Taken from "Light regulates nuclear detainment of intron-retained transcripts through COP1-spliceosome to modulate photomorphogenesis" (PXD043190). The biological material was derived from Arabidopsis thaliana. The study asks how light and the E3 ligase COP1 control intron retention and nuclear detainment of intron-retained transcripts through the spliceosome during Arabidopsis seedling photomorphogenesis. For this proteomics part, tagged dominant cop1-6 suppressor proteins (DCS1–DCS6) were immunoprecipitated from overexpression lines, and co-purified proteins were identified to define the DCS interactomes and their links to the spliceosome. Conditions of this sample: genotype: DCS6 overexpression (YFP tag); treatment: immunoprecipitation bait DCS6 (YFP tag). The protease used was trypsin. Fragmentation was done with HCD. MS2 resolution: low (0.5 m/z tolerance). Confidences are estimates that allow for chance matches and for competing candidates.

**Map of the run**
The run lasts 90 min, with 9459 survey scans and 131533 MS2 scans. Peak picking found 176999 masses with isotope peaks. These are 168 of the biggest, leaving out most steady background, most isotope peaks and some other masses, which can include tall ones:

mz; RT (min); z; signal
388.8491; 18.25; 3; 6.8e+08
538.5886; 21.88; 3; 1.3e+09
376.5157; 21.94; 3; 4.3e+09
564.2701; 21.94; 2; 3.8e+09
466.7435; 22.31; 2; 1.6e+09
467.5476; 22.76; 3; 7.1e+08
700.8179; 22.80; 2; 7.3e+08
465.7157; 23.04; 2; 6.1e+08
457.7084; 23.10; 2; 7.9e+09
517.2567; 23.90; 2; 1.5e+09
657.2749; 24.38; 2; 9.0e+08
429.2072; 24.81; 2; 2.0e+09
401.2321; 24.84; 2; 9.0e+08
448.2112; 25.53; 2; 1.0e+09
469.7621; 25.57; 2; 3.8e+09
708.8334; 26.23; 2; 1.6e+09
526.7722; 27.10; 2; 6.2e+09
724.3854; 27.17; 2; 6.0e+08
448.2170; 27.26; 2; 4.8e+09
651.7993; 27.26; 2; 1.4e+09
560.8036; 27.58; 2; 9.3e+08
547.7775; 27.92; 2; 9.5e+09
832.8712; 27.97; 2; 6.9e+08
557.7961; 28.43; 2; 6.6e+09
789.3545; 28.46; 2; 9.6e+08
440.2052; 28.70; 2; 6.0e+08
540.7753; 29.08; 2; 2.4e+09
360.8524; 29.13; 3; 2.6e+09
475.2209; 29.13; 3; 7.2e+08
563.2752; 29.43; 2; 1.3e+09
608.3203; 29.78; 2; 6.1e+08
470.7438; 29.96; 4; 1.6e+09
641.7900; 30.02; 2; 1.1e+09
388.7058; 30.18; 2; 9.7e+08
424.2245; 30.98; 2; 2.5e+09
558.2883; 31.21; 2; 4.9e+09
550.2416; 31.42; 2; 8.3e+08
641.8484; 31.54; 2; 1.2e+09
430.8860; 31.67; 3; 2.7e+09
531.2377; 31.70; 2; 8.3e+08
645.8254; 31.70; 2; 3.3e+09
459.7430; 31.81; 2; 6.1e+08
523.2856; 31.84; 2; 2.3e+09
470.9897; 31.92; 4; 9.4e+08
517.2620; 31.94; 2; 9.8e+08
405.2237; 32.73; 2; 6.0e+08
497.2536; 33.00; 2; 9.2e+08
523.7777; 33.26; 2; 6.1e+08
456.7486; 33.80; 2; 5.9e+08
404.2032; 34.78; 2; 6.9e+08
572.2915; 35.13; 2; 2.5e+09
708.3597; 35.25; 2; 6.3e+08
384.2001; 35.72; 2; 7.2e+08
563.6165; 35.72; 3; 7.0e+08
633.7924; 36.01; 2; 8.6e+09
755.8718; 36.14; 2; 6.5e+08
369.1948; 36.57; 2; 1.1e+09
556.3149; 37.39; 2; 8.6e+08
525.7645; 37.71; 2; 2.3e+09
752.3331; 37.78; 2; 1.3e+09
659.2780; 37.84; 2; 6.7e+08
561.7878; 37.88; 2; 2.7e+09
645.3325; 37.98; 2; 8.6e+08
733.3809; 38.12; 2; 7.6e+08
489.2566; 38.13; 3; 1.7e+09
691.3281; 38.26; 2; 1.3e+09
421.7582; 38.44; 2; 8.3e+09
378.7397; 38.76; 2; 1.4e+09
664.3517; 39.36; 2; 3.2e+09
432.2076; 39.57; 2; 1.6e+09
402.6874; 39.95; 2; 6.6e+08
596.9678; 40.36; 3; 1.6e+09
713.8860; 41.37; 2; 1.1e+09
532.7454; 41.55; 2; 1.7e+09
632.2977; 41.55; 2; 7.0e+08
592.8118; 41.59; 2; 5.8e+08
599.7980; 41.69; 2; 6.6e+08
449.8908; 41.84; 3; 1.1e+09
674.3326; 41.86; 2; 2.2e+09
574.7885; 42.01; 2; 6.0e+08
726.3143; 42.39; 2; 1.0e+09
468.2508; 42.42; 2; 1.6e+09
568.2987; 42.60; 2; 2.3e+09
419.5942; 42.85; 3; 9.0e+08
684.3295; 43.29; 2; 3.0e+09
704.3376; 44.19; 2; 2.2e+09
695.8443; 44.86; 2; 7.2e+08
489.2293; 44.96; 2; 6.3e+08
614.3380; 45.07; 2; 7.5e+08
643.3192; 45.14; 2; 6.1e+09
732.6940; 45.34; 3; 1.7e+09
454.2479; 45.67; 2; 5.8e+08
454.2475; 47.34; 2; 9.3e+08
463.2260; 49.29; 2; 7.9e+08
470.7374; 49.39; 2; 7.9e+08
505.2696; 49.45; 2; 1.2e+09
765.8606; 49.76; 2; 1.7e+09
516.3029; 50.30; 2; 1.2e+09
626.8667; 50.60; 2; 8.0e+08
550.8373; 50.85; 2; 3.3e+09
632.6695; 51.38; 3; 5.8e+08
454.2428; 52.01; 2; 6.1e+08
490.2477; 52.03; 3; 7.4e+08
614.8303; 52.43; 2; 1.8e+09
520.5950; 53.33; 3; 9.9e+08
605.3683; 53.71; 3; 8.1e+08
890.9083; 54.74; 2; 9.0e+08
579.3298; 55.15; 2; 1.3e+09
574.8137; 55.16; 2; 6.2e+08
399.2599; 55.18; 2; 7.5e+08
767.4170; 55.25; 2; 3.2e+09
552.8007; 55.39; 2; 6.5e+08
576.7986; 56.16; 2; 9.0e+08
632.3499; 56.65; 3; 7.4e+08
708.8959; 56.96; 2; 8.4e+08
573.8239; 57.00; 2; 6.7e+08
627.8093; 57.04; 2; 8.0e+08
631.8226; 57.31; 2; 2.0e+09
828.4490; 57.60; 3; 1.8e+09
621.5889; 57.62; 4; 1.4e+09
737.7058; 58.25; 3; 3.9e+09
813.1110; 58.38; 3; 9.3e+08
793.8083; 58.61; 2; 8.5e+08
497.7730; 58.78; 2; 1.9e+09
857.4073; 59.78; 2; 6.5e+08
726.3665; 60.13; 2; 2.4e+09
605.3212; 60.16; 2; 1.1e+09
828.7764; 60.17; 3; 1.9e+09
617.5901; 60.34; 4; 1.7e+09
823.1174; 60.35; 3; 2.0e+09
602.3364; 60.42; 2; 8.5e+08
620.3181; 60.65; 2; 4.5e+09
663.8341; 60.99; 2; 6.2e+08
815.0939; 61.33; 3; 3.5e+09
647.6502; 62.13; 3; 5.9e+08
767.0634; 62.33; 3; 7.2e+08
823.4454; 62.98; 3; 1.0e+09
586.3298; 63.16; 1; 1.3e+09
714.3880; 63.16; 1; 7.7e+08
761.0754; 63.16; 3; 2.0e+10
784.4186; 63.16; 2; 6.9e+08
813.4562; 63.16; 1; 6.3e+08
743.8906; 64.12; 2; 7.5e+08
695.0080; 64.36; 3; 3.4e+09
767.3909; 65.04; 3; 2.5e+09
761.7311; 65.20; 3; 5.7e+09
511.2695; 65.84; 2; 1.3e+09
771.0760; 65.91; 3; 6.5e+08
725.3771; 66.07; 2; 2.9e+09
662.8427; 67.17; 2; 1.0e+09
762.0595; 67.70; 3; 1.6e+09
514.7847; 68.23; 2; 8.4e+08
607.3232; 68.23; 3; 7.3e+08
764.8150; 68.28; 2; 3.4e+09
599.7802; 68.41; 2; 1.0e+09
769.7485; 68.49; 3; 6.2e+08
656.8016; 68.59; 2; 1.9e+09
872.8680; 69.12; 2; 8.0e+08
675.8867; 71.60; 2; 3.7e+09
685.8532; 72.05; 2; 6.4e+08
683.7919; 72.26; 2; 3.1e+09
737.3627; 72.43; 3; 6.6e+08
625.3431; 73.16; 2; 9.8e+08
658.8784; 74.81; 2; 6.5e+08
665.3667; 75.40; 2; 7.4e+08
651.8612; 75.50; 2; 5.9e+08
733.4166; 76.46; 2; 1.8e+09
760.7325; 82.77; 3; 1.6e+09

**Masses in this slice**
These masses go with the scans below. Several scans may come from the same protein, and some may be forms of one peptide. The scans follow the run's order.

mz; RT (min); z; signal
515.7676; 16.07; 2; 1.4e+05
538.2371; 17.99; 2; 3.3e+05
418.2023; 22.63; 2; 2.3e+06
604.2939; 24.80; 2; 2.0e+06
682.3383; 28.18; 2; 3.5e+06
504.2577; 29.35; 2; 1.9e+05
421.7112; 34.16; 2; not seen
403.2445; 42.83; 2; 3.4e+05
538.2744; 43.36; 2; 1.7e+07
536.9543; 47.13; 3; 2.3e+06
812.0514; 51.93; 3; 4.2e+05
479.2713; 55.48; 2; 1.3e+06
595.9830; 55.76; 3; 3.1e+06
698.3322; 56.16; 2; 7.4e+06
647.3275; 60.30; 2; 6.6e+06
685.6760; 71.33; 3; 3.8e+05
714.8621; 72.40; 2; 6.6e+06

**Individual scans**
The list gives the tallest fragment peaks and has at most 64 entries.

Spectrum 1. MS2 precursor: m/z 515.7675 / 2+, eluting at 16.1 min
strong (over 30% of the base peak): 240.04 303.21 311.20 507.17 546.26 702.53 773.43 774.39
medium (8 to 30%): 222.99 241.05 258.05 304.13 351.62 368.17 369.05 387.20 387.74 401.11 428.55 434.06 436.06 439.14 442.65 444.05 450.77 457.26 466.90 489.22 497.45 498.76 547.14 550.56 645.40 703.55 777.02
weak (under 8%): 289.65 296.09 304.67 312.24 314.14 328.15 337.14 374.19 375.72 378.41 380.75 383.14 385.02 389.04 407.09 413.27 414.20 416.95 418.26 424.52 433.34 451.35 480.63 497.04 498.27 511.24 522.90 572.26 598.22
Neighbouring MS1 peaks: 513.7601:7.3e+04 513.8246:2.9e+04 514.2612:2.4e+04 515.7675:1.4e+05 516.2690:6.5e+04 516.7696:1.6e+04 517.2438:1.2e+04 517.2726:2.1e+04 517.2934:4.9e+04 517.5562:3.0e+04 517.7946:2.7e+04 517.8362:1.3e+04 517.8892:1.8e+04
Peak assignments: 303.21 [y2], 418.26 [y3], 489.22 [y4], 546.26 [y5], 645.40 [y6], 702.53 [y7], 773.43 [y8], 387.20 [y8^2], 258.05 [b2], 240.04 [b2-H2O], 311.20 [b3-H2O], 368.17 [b4-H2O], 457.26 [a5], 507.17 [p-H2O^2], 547.14 [y5 isotope], 703.55 [y7 isotope], 774.39 [y8 isotope]
Candidate: EQAGVGADKR
Certainty: 99%

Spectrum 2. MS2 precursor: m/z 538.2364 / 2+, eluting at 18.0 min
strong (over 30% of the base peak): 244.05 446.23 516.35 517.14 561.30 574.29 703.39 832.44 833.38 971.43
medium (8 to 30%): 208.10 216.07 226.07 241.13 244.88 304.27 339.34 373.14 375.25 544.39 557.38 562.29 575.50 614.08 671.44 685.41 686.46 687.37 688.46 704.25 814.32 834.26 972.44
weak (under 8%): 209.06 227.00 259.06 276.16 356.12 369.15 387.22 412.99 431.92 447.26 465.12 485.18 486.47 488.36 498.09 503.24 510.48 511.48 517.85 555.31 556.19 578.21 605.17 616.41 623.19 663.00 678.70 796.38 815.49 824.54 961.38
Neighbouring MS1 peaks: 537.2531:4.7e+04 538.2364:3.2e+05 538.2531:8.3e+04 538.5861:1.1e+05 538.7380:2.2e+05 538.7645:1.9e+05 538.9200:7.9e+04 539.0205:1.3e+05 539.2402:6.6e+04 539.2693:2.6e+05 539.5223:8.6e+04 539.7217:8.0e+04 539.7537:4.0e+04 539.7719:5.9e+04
Peak assignments: 304.27 [y2], 375.25 [y3], 446.23 [y4], 574.29 [y5], 703.39 [y6], 832.44 [y7], 961.38 [y8], 244.05 [b2], 373.14 [b3], 557.38 [y5-NH3], 685.41 [y6-H2O], 814.32 [y7-H2O], 226.07 [b2-H2O], 356.12 [b3-NH3], 485.18 [b4-NH3], 216.07 [a2], 447.26 [y4 isotope], 704.25 [y6 isotope], 815.49 [y7-H2O isotope], 833.38 [y7 isotope]
Candidate: NEEEQAAER
Certainty: 99%

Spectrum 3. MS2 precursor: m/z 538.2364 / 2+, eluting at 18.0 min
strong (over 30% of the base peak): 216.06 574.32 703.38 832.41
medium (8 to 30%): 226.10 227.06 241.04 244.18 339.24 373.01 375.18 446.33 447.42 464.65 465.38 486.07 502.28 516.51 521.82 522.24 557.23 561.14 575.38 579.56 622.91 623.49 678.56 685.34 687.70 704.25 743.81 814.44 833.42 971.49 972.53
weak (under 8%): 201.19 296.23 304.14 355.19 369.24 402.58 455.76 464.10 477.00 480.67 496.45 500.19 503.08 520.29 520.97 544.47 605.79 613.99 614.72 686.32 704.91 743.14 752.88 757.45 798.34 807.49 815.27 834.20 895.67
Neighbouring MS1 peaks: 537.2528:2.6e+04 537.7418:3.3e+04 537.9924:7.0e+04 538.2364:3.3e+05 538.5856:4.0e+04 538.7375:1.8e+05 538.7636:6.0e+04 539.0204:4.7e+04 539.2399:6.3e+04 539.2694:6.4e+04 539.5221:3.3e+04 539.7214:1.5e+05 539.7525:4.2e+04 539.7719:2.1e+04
Same precursor as scan 2 and at about the same time. Shared peaks include that scan's b2, y2, y3, y4, y5, y6 and y7.
Peak assignments: 304.14 [y2], 375.18 [y3], 446.33 [y4], 574.32 [y5], 703.38 [y6], 832.41 [y7], 244.18 [b2], 502.28 [b4], 685.34 [y6-H2O], 814.44 [y7-H2O], 226.10 [b2-H2O], 355.19 [b3-H2O], 216.06 [a2], 447.42 [y4 isotope], 575.38 [y5 isotope], 704.25 [y6 isotope], 815.27 [y7-H2O isotope], 833.42 [y7 isotope]
Candidate: NEEEQAAER
Certainty: 99%

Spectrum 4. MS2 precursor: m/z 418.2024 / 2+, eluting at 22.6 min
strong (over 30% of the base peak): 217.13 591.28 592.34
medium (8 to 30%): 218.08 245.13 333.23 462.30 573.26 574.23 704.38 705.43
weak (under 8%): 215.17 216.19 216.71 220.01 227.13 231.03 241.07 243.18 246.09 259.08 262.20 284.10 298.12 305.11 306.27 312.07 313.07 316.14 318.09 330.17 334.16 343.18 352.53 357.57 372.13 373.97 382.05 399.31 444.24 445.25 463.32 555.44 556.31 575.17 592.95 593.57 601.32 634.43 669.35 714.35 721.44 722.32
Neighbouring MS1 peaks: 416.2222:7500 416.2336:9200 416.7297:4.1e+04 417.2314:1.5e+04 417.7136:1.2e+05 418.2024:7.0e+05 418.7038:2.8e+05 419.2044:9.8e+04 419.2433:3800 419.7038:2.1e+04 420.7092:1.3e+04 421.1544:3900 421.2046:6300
Peak assignments: 262.20 [y2], 333.23 [y3], 462.30 [y4], 591.28 [y5], 704.38 [y6], 245.13 [b2], 316.14 [y3-NH3], 444.24 [y4-H2O], 445.25 [y4-NH3], 573.26 [y5-H2O], 217.13 [a2], 463.32 [y4 isotope], 592.34 [y5 isotope]
Candidate: MIEEASR
Certainty: 99%

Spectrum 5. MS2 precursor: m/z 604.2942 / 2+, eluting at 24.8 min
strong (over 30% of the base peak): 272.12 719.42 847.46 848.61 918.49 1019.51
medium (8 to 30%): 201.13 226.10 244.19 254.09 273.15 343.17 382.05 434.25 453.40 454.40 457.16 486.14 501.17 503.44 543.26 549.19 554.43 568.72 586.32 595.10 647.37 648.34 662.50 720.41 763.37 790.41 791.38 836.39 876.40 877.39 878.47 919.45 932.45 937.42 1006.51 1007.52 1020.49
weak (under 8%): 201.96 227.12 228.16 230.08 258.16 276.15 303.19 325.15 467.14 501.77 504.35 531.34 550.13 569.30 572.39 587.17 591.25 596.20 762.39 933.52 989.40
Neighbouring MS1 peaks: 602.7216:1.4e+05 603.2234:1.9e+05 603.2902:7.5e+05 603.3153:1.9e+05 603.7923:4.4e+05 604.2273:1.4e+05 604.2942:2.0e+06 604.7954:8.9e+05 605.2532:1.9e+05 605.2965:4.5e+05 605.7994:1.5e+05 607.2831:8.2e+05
Peak assignments: 276.15 [y2], 434.25 [y4], 549.19 [y5], 662.50 [y6], 719.42 [y7], 790.41 [y8], 847.46 [y9], 918.49 [y10], 1019.51 [y11], 932.45 [b11], 258.16 [y2-H2O], 531.34 [y5-H2O], 272.12 [b3-H2O], 343.17 [b4-H2O], 550.13 [y5 isotope], 720.41 [y7 isotope], 791.38 [y8 isotope], 848.61 [y9 isotope], 919.45 [y10 isotope], 933.52 [b11 isotope], 1020.49 [y11 isotope]
Candidate: STTAGAGIDSAEK
Certainty: 99%

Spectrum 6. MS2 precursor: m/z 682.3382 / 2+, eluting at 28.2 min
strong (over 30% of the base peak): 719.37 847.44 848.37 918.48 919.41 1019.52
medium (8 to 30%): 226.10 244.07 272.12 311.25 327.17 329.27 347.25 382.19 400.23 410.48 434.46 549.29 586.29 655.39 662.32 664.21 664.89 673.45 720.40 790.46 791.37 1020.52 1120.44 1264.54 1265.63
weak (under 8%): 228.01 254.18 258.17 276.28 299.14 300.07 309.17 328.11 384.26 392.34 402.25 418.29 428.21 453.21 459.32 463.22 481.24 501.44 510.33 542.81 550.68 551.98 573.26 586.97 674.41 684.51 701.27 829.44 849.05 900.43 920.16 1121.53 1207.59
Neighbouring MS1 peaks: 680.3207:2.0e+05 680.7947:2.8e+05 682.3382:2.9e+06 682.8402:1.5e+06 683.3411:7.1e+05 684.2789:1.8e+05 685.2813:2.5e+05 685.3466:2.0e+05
Compared with scan 5, this peptide measures about 156.09 Da heavier. The peaks in common include scan 5's y2, y5, y6, y7, y8, y9, y10 and y11.
Peak assignments: 276.28 [y2], 347.25 [y3], 549.29 [y5], 662.32 [y6], 719.37 [y7], 790.46 [y8], 847.44 [y9], 918.48 [y10], 1019.52 [y11], 510.33 [y11^2], 1120.44 [y12], 1207.59 [y13], 1264.54 [y14], 244.07 [b3], 258.17 [y2-H2O], 329.27 [y3-H2O], 829.44 [y9-H2O], 900.43 [y10-H2O], 226.10 [b3-H2O], 327.17 [b4-H2O], 428.21 [b5-H2O], 418.29 [a5], 673.45 [p-H2O^2], 720.40 [y7 isotope], 791.37 [y8 isotope], 848.37 [y9 isotope], 919.41 [y10 isotope], 1020.52 [y11 isotope], 1121.53 [y12 isotope], 1265.63 [y14 isotope]
Candidate: VGSTTAGAGIDSAEK
Certainty: 99%

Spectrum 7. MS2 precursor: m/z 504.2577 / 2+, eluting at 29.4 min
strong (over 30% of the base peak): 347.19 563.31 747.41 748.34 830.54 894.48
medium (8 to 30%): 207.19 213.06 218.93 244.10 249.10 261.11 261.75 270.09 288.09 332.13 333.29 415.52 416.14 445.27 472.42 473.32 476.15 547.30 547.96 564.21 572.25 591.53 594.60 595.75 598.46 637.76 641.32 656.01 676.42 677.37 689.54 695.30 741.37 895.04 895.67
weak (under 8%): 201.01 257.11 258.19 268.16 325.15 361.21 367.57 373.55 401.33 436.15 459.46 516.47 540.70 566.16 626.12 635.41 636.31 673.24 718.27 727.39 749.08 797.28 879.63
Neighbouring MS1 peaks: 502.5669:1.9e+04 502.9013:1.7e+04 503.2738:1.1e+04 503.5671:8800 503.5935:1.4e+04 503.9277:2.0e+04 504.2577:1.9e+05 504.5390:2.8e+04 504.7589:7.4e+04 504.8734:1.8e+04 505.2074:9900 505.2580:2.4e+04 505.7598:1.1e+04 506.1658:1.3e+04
Peak assignments: 347.19 [y3], 476.15 [y4], 563.31 [y5], 676.42 [y6], 747.41 [y7], 894.48 [y8], 261.11 [b2], 332.13 [b3], 445.27 [b4], 258.19 [y2-H2O], 748.34 [y7 isotope]
Candidate: IM(ox)AISEAEK
Certainty: 99%

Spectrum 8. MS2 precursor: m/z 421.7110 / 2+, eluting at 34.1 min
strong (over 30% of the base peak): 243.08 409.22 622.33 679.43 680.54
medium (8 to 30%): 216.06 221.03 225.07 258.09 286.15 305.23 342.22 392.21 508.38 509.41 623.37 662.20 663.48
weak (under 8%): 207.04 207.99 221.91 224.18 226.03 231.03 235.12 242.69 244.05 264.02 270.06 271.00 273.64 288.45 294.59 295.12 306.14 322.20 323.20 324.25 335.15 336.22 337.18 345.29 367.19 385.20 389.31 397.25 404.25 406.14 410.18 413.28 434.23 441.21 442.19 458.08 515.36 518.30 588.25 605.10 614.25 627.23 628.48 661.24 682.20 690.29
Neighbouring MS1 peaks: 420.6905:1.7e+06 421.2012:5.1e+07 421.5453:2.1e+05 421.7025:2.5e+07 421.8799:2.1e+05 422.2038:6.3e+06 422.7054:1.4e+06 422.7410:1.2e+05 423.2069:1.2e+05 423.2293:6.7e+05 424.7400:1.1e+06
Peak assignments: 322.20 [y2], 409.22 [y3], 508.38 [y4], 622.33 [y5], 679.43 [y6], 221.03 [b2], 335.15 [b3], 434.23 [b4], 305.23 [y2-NH3], 392.21 [y3-NH3], 410.18 [y3 isotope], 509.41 [y4 isotope], 623.37 [y5 isotope], 680.54 [y6 isotope]
Candidate: YGNVSFR
Certainty: 99%

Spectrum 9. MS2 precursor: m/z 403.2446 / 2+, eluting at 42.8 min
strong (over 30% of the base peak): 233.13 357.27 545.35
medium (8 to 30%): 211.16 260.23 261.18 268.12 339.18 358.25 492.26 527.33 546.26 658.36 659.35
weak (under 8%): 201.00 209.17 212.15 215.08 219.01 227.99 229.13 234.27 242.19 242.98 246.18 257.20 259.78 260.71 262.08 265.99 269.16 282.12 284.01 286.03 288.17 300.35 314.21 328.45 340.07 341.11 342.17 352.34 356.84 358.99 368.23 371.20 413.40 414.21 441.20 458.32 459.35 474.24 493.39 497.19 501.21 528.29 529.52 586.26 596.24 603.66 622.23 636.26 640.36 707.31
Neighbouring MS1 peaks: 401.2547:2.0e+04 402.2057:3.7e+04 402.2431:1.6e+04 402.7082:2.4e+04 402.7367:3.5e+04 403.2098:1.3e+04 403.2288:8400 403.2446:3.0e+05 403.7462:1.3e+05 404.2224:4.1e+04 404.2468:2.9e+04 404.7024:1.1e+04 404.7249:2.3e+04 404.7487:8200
Peak assignments: 260.23 [y2], 357.27 [y3], 458.32 [y4], 545.35 [y5], 658.36 [y6], 261.18 [b2], 242.19 [y2-H2O], 339.18 [y3-H2O], 527.33 [y5-H2O], 233.13 [a2], 358.25 [y3 isotope]
Candidate: FLSTPLK
Certainty: 99%

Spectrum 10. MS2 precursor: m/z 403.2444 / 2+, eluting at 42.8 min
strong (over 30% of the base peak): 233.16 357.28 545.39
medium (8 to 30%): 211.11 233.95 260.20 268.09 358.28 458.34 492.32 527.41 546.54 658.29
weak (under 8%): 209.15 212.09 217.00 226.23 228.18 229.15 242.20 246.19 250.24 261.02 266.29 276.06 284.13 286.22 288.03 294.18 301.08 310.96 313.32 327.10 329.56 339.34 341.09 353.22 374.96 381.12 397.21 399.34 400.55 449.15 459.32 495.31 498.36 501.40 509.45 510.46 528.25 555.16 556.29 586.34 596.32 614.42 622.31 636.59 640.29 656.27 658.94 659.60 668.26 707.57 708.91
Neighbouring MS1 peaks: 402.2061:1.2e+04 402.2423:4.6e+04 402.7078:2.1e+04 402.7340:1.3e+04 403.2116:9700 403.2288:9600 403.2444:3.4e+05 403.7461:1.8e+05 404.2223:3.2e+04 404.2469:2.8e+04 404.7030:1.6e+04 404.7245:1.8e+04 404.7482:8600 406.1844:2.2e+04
The same precursor as scan 9 and at about the same time. Shared peaks include scan 9's y2, y3, y4, y5 and y6.
Peak assignments: 260.20 [y2], 357.28 [y3], 458.34 [y4], 545.39 [y5], 658.29 [y6], 242.20 [y2-H2O], 339.34 [y3-H2O], 527.41 [y5-H2O], 233.16 [a2], 358.28 [y3 isotope], 459.32 [y4 isotope], 546.54 [y5 isotope]
Candidate: FLSTPLK
Certainty: 99%

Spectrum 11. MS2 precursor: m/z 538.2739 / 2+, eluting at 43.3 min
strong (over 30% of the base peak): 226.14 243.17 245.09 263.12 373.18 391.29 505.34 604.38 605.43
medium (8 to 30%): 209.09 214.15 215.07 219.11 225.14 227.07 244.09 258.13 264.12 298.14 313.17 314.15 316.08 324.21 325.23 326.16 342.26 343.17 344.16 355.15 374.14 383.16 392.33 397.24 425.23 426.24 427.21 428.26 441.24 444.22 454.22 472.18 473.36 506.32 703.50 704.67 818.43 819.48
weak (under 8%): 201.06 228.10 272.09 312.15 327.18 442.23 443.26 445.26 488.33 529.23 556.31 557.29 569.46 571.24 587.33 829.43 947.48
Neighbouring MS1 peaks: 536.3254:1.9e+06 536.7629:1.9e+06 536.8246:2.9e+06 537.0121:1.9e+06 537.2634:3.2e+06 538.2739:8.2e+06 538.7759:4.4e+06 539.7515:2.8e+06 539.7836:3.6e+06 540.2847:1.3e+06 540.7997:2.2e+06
Peak assignments: 263.12 [y2], 391.29 [y3], 505.34 [y4], 604.38 [y5], 703.50 [y6], 818.43 [y7], 947.48 [y8], 258.13 [b3], 373.18 [b4], 472.18 [b5], 571.24 [b6], 245.09 [y2-H2O], 488.33 [y4-NH3], 587.33 [y5-NH3], 355.15 [b4-H2O], 454.22 [b5-H2O], 444.22 [a5], 529.23 [p-H2O^2], 374.14 [b4 isotope], 392.33 [y3 isotope], 473.36 [b5 isotope], 506.32 [y4 isotope], 704.67 [y6 isotope], 819.48 [y7 isotope]
Candidate: GAEDVVNKPF
Certainty: 99%

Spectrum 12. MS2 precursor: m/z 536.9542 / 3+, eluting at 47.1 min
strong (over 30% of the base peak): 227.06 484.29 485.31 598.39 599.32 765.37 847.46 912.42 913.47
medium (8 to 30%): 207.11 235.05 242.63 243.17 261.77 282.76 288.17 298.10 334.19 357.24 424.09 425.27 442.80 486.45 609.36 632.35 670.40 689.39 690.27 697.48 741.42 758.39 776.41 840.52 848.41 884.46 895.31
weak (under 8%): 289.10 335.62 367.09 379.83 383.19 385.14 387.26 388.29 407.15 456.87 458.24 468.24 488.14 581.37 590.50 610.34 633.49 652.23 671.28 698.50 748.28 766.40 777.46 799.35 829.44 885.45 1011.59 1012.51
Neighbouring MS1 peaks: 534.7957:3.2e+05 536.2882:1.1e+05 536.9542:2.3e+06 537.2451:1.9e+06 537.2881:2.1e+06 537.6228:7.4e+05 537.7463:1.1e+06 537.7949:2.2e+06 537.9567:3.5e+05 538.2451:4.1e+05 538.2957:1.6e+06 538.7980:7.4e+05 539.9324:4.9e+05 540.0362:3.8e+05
Peak assignments: 387.26 [y3], 484.29 [y4], 242.63 [y4^2], 598.39 [y5], 697.48 [y6], 261.77 [b5^2], 765.37 [b7], 383.19 [b7^2], 912.42 [b8], 456.87 [b8^2], 1011.59 [b9], 581.37 [y5-NH3], 407.15 [b4-H2O], 288.17 [y2 or b3], 599.32 [y5 isotope], 698.50 [y6 isotope], 766.40 [b7 isotope], 913.47 [b8 isotope], 1012.51 [b9 isotope]
Candidate: LSSHPENFVNPVIR
Certainty: 99%

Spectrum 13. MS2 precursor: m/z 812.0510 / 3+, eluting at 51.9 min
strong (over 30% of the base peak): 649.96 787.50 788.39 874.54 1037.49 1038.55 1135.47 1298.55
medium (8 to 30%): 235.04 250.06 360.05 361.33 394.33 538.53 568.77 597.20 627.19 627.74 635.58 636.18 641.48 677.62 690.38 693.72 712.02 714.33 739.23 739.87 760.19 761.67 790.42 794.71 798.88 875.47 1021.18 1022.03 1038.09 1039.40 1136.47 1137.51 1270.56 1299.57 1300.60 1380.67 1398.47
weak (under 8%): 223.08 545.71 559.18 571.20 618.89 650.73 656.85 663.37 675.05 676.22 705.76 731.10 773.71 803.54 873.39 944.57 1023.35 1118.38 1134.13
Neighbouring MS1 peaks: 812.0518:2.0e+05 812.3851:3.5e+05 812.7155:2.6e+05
Peak assignments: 361.33 [y3], 690.38 [y6], 787.50 [y7], 394.33 [y7^2], 874.54 [y8], 1135.47 [b10], 1298.55 [b11], 649.96 [b11^2], 1118.38 [b10-NH3], 559.18 [b10-H2O^2], 641.48 [y11-H2O^2 or b11-NH3^2], 1037.49 [y9 or b18^2], 875.47 [y8 isotope], 1136.47 [b10 isotope], 1299.57 [b11 isotope]
Candidate: FAEREESGDNYVYSPSLETIK
Certainty: 90%

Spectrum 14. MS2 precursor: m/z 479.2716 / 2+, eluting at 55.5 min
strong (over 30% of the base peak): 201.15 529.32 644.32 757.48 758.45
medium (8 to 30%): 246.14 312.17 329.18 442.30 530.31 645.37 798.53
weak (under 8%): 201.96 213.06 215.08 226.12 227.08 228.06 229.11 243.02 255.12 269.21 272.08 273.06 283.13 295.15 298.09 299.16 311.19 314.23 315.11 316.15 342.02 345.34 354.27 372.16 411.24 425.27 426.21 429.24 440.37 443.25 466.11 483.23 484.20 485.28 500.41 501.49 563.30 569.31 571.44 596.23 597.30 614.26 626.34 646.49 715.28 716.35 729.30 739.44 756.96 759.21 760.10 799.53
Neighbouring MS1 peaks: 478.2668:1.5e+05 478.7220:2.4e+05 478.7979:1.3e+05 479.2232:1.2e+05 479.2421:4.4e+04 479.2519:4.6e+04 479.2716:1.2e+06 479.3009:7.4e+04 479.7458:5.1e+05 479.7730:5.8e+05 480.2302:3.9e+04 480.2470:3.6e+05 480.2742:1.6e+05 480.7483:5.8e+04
Peak assignments: 329.18 [y3], 442.30 [y4], 529.32 [y5], 644.32 [y6], 757.48 [y7], 201.15 [b2], 314.23 [b3], 429.24 [b4], 255.12 [y2-NH3], 311.19 [y3-H2O], 312.17 [y3-NH3], 425.27 [y4-NH3], 626.34 [y6-H2O], 739.44 [y7-H2O], 411.24 [b4-H2O], 443.25 [y4 isotope], 530.31 [y5 isotope], 645.37 [y6 isotope], 758.45 [y7 isotope]
Candidate: SLLDSLGPR
Certainty: 99%

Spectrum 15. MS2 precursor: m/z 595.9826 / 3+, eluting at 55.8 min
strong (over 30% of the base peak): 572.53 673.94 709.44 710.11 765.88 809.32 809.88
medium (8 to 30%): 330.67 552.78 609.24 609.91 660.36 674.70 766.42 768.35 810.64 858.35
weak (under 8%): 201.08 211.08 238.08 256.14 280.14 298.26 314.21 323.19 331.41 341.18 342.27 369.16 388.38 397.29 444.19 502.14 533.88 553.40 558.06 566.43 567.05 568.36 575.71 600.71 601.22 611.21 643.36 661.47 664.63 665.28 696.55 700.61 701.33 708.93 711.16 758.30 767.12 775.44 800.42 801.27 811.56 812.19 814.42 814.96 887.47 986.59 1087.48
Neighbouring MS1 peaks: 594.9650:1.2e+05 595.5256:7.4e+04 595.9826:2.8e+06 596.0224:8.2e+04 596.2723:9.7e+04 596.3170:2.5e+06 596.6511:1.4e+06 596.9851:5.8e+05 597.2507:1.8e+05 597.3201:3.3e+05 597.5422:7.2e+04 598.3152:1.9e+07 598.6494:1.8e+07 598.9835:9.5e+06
Peak assignments: 444.19 [y3], 660.36 [y5], 330.67 [y5^2], 775.44 [y6], 552.78 [y9^2], 609.24 [y10^2], 673.94 [y11^2], 709.44 [y12^2], 765.88 [y13^2], 809.88 [y14^2], 858.35 [y15^2], 572.53 [y15^3], 256.14 [b3], 369.16 [b4], 314.21 [y2-NH3], 643.36 [y5-NH3], 887.47 [y7-NH3], 238.08 [b3-H2O], 661.47 [y5 isotope]
Candidate: APSLAELTVEDSELRR
Certainty: 99%

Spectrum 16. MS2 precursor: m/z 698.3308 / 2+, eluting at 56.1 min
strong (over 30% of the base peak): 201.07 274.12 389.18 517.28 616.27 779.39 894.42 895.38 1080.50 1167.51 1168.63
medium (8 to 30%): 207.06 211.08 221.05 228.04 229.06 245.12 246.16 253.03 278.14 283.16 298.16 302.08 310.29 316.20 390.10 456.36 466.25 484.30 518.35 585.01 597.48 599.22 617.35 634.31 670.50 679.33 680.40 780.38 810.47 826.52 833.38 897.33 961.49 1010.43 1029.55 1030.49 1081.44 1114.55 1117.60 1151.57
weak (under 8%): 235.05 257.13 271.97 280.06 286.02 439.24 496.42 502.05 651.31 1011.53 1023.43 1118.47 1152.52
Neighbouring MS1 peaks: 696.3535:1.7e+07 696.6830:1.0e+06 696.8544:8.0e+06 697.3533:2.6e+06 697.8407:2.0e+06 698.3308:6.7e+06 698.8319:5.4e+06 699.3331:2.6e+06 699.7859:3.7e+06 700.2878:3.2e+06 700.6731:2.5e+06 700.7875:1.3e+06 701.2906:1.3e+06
Peak assignments: 274.12 [y2], 389.18 [y3], 517.28 [y4], 616.27 [y5], 779.39 [y6], 894.42 [y7], 1080.50 [y8], 1167.51 [y9], 229.06 [b2], 316.20 [b3], 257.13 [y2-NH3], 211.08 [b2-H2O], 298.16 [b3-H2O], 484.30 [b4-H2O], 599.22 [b5-H2O], 201.07 [a2], 390.10 [y3 isotope], 518.35 [y4 isotope], 617.35 [y5 isotope], 895.38 [y7 isotope], 1081.44 [y8 isotope], 1168.63 [y9 isotope]
Candidate: EVSWDYVQDVR
Certainty: 99%

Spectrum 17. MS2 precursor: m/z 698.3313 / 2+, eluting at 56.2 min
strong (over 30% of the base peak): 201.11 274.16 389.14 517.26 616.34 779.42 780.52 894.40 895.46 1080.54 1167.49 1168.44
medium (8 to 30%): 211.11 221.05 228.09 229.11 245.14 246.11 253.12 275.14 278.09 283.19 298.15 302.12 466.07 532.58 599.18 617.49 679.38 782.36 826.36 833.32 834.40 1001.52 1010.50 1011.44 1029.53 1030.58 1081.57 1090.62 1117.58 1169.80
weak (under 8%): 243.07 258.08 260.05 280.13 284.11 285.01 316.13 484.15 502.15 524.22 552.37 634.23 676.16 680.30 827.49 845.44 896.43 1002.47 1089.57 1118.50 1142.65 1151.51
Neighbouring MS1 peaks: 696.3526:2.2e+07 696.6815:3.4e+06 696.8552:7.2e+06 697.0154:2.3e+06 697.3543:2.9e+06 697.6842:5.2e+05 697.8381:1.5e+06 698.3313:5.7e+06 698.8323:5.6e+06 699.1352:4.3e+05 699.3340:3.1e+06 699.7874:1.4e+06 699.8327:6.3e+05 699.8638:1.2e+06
Same precursor as scan 16 and at about the same time. The peaks in common include scan 16's y2, y3, y4, y5, y6, y7, y8 and y9.
Peak assignments: 274.16 [y2], 389.14 [y3], 517.26 [y4], 616.34 [y5], 779.42 [y6], 894.40 [y7], 1080.54 [y8], 1167.49 [y9], 229.11 [b2], 316.13 [b3], 502.15 [b4], 211.11 [b2-H2O], 298.15 [b3-H2O], 484.15 [b4-H2O], 599.18 [b5-H2O], 201.11 [a2], 617.49 [y5 isotope], 780.52 [y6 isotope], 895.46 [y7 isotope], 1081.57 [y8 isotope], 1168.44 [y9 isotope]
Candidate: EVSWDYVQDVR
Certainty: 99%

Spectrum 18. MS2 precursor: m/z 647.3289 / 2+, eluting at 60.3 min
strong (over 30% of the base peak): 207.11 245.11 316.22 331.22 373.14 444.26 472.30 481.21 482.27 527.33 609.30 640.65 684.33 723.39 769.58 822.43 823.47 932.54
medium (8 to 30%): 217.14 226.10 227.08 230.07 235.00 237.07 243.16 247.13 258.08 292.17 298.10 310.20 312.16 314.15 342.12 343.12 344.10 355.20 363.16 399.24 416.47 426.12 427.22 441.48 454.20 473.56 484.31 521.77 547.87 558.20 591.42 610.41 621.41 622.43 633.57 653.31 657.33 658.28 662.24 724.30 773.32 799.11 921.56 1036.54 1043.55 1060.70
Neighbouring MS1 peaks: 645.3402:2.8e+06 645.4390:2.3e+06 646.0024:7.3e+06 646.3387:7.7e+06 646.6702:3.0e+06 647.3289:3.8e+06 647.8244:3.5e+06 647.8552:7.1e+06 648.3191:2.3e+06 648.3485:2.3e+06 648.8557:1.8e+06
Against scan 11, this peptide measures about 218.11 Da heavier. Recurring here: scan 11's b3, b4 and b5. Moved by the same mass: scan 11's y2 to 481.21 (y4 here), y3 to 609.30 (y5 here), y4 to 723.39 (y6 here), y5 to 822.43 (y7 here), y6 to 921.56 (y8 here).
Peak assignments: 237.07 [y2], 481.21 [y4], 609.30 [y5], 723.39 [y6], 822.43 [y7], 921.56 [y8], 1036.54 [y9], 258.08 [b3], 373.14 [b4], 472.30 [b5], 591.42 [y5-H2O], 355.20 [b4-H2O], 454.20 [b5-H2O], 230.07 [a3], 657.33 [a7], 610.41 [y5 isotope], 724.30 [y6 isotope], 823.47 [y7 isotope]
Candidate: GAEDVVNKPFAF
Certainty: 99%

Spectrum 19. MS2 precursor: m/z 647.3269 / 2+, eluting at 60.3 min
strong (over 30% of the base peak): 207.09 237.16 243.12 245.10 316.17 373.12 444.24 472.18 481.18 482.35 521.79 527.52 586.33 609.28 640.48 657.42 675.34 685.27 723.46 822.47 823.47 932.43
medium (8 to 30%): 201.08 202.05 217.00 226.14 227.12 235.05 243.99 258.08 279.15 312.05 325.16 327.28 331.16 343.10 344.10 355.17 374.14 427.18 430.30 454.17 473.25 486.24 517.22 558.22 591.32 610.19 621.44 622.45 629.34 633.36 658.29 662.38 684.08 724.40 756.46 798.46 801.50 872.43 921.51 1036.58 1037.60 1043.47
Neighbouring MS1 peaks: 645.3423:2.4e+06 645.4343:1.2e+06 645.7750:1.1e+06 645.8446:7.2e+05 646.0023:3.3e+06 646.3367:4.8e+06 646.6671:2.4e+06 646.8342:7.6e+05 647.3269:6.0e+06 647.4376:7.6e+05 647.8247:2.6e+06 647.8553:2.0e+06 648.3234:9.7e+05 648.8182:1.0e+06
Same precursor as scan 18 and at about the same time. Recurring here: scan 18's b5, y2, y4, y5, y6, y7, y8 and y9.
Peak assignments: 237.16 [y2], 481.18 [y4], 609.28 [y5], 723.46 [y6], 822.47 [y7], 921.51 [y8], 1036.58 [y9], 258.08 [b3], 373.12 [b4], 472.18 [b5], 685.27 [b7], 591.32 [y5-H2O], 355.17 [b4-H2O], 454.17 [b5-H2O], 444.24 [a5], 374.14 [b4 isotope], 473.25 [b5 isotope], 482.35 [y4 isotope], 610.19 [y5 isotope], 724.40 [y6 isotope], 823.47 [y7 isotope]
Candidate: GAEDVVNKPFAF
Certainty: 99%

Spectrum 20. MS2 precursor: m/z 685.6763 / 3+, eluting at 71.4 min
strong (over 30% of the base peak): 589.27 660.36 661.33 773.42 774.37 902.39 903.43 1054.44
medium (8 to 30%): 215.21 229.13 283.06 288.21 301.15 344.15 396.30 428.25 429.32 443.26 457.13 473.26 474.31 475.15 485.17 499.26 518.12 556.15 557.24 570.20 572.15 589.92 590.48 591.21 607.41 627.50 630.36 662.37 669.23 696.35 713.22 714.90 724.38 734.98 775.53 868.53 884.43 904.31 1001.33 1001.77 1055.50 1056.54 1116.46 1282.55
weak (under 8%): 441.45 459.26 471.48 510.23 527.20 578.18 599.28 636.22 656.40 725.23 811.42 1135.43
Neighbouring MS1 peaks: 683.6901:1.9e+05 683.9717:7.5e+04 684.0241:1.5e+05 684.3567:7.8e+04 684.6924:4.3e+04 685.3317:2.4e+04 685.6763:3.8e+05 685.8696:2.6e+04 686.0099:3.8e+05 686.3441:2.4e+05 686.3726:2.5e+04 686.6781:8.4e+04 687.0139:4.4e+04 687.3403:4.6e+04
Peak assignments: 288.21 [y2], 474.31 [y3], 589.27 [y4], 660.36 [y5], 773.42 [y6], 902.39 [y7], 1001.33 [y8], 1116.46 [y9], 714.90 [y13^2], 499.26 [b5], 570.20 [b6], 724.38 [b8], 811.42 [b9], 868.53 [b10], 1054.44 [b12], 1282.55 [b14], 457.13 [y3-NH3], 1135.43 [b13-H2O], 599.28 [a7], 696.35 [a8], 884.43 [b18^2 or y7-H2O], 661.33 [y5 isotope], 774.37 [y6 isotope], 903.43 [y7 isotope], 1055.50 [b12 isotope]
Candidate: VVDGQAGPSGADVEIADWLR
Certainty: 99%

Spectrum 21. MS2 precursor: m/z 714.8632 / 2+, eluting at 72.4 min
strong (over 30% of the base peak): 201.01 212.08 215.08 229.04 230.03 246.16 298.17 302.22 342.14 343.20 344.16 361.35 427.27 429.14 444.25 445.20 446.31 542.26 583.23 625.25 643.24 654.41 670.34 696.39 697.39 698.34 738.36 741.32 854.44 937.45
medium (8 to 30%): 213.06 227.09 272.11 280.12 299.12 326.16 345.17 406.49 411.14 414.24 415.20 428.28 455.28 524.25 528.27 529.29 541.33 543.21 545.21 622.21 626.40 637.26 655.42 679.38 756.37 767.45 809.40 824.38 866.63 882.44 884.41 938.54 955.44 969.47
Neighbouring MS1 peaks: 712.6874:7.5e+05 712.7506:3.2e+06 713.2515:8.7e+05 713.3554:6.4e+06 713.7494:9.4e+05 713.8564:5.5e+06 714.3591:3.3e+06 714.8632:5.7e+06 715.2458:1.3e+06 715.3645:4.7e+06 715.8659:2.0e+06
Peak assignments: 246.16 [y2], 361.35 [y3], 545.21 [y5], 215.08 [b2], 302.22 [b3], 528.27 [b5], 643.24 [b6], 756.37 [b7], 884.41 [b8], 955.44 [b9]
Candidate: TISPEDLQAIDNL
Certainty: 99%

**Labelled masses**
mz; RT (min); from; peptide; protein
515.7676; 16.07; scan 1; EQAGVGADKR; GUN4
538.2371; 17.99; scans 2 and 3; NEEEQAAER; CRS1 / YhbY (CRM) domain-containing protein (Q9LS51)
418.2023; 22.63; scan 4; MIEEASR; CRS1 / YhbY (CRM) domain-containing protein (Q9LS51)
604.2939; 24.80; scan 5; STTAGAGIDSAEK; SEC15B
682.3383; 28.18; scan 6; VGSTTAGAGIDSAEK; SEC15B
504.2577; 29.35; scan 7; IM(ox)AISEAEK; hypothetical protein (A0A654ERL1)
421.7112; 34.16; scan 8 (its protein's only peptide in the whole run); YGNVSFR; Serine/threonine-protein phosphatase 2A activator (A0A654FMJ8) (rests on one peptide)
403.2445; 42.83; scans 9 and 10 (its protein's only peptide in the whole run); FLSTPLK; XI-G (rests on one peptide)
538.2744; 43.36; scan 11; GAEDVVNKPF; PH1
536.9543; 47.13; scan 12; LSSHPENFVNPVIR; SEC15B
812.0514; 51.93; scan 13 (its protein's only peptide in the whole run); FAEREESGDNYVYSPSLETIK; JMJ24 (rests on one peptide)
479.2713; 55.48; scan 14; SLLDSLGPR; CRS1 / YhbY (CRM) domain-containing protein (Q9LS51)
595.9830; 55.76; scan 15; APSLAELTVEDSELRR; CRS1 / YhbY (CRM) domain-containing protein (Q9LS51)
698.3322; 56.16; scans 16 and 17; EVSWDYVQDVR; SRRP1
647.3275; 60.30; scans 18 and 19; GAEDVVNKPFAF; PH1
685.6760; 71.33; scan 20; VVDGQAGPSGADVEIADWLR; GTPase Der (A0A178VLJ5)
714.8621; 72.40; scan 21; TISPEDLQAIDNL; GUN4

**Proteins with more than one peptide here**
- Scans 1 and 21: 2 peptides of Tetrapyrrole-binding protein, chloroplastic (GUN4, Q9LX31). These scans cover residues 125-137 and 248-257 of its 265 residues.
- Scans 2, 3, 4, 14 and 15: 4 peptides of CRS1 / YhbY (CRM) domain-containing protein (EMB1865, Q9LS51). These scans cover residues 210-218, 235-250, 395-403 and 600-606 of its 848 residues.
- Scans 5, 6 and 12: 3 peptides of Exocyst complex component SEC15B (SEC15B, F4JHH5). These scans cover residues 10-24 and 719-732 of its 787 residues.
- Scans 11, 18 and 19: 2 peptides of Pleckstrin homology domain-containing protein 1 (PH1, Q9ST43). These scans cover residues 85-96 of its 145 residues.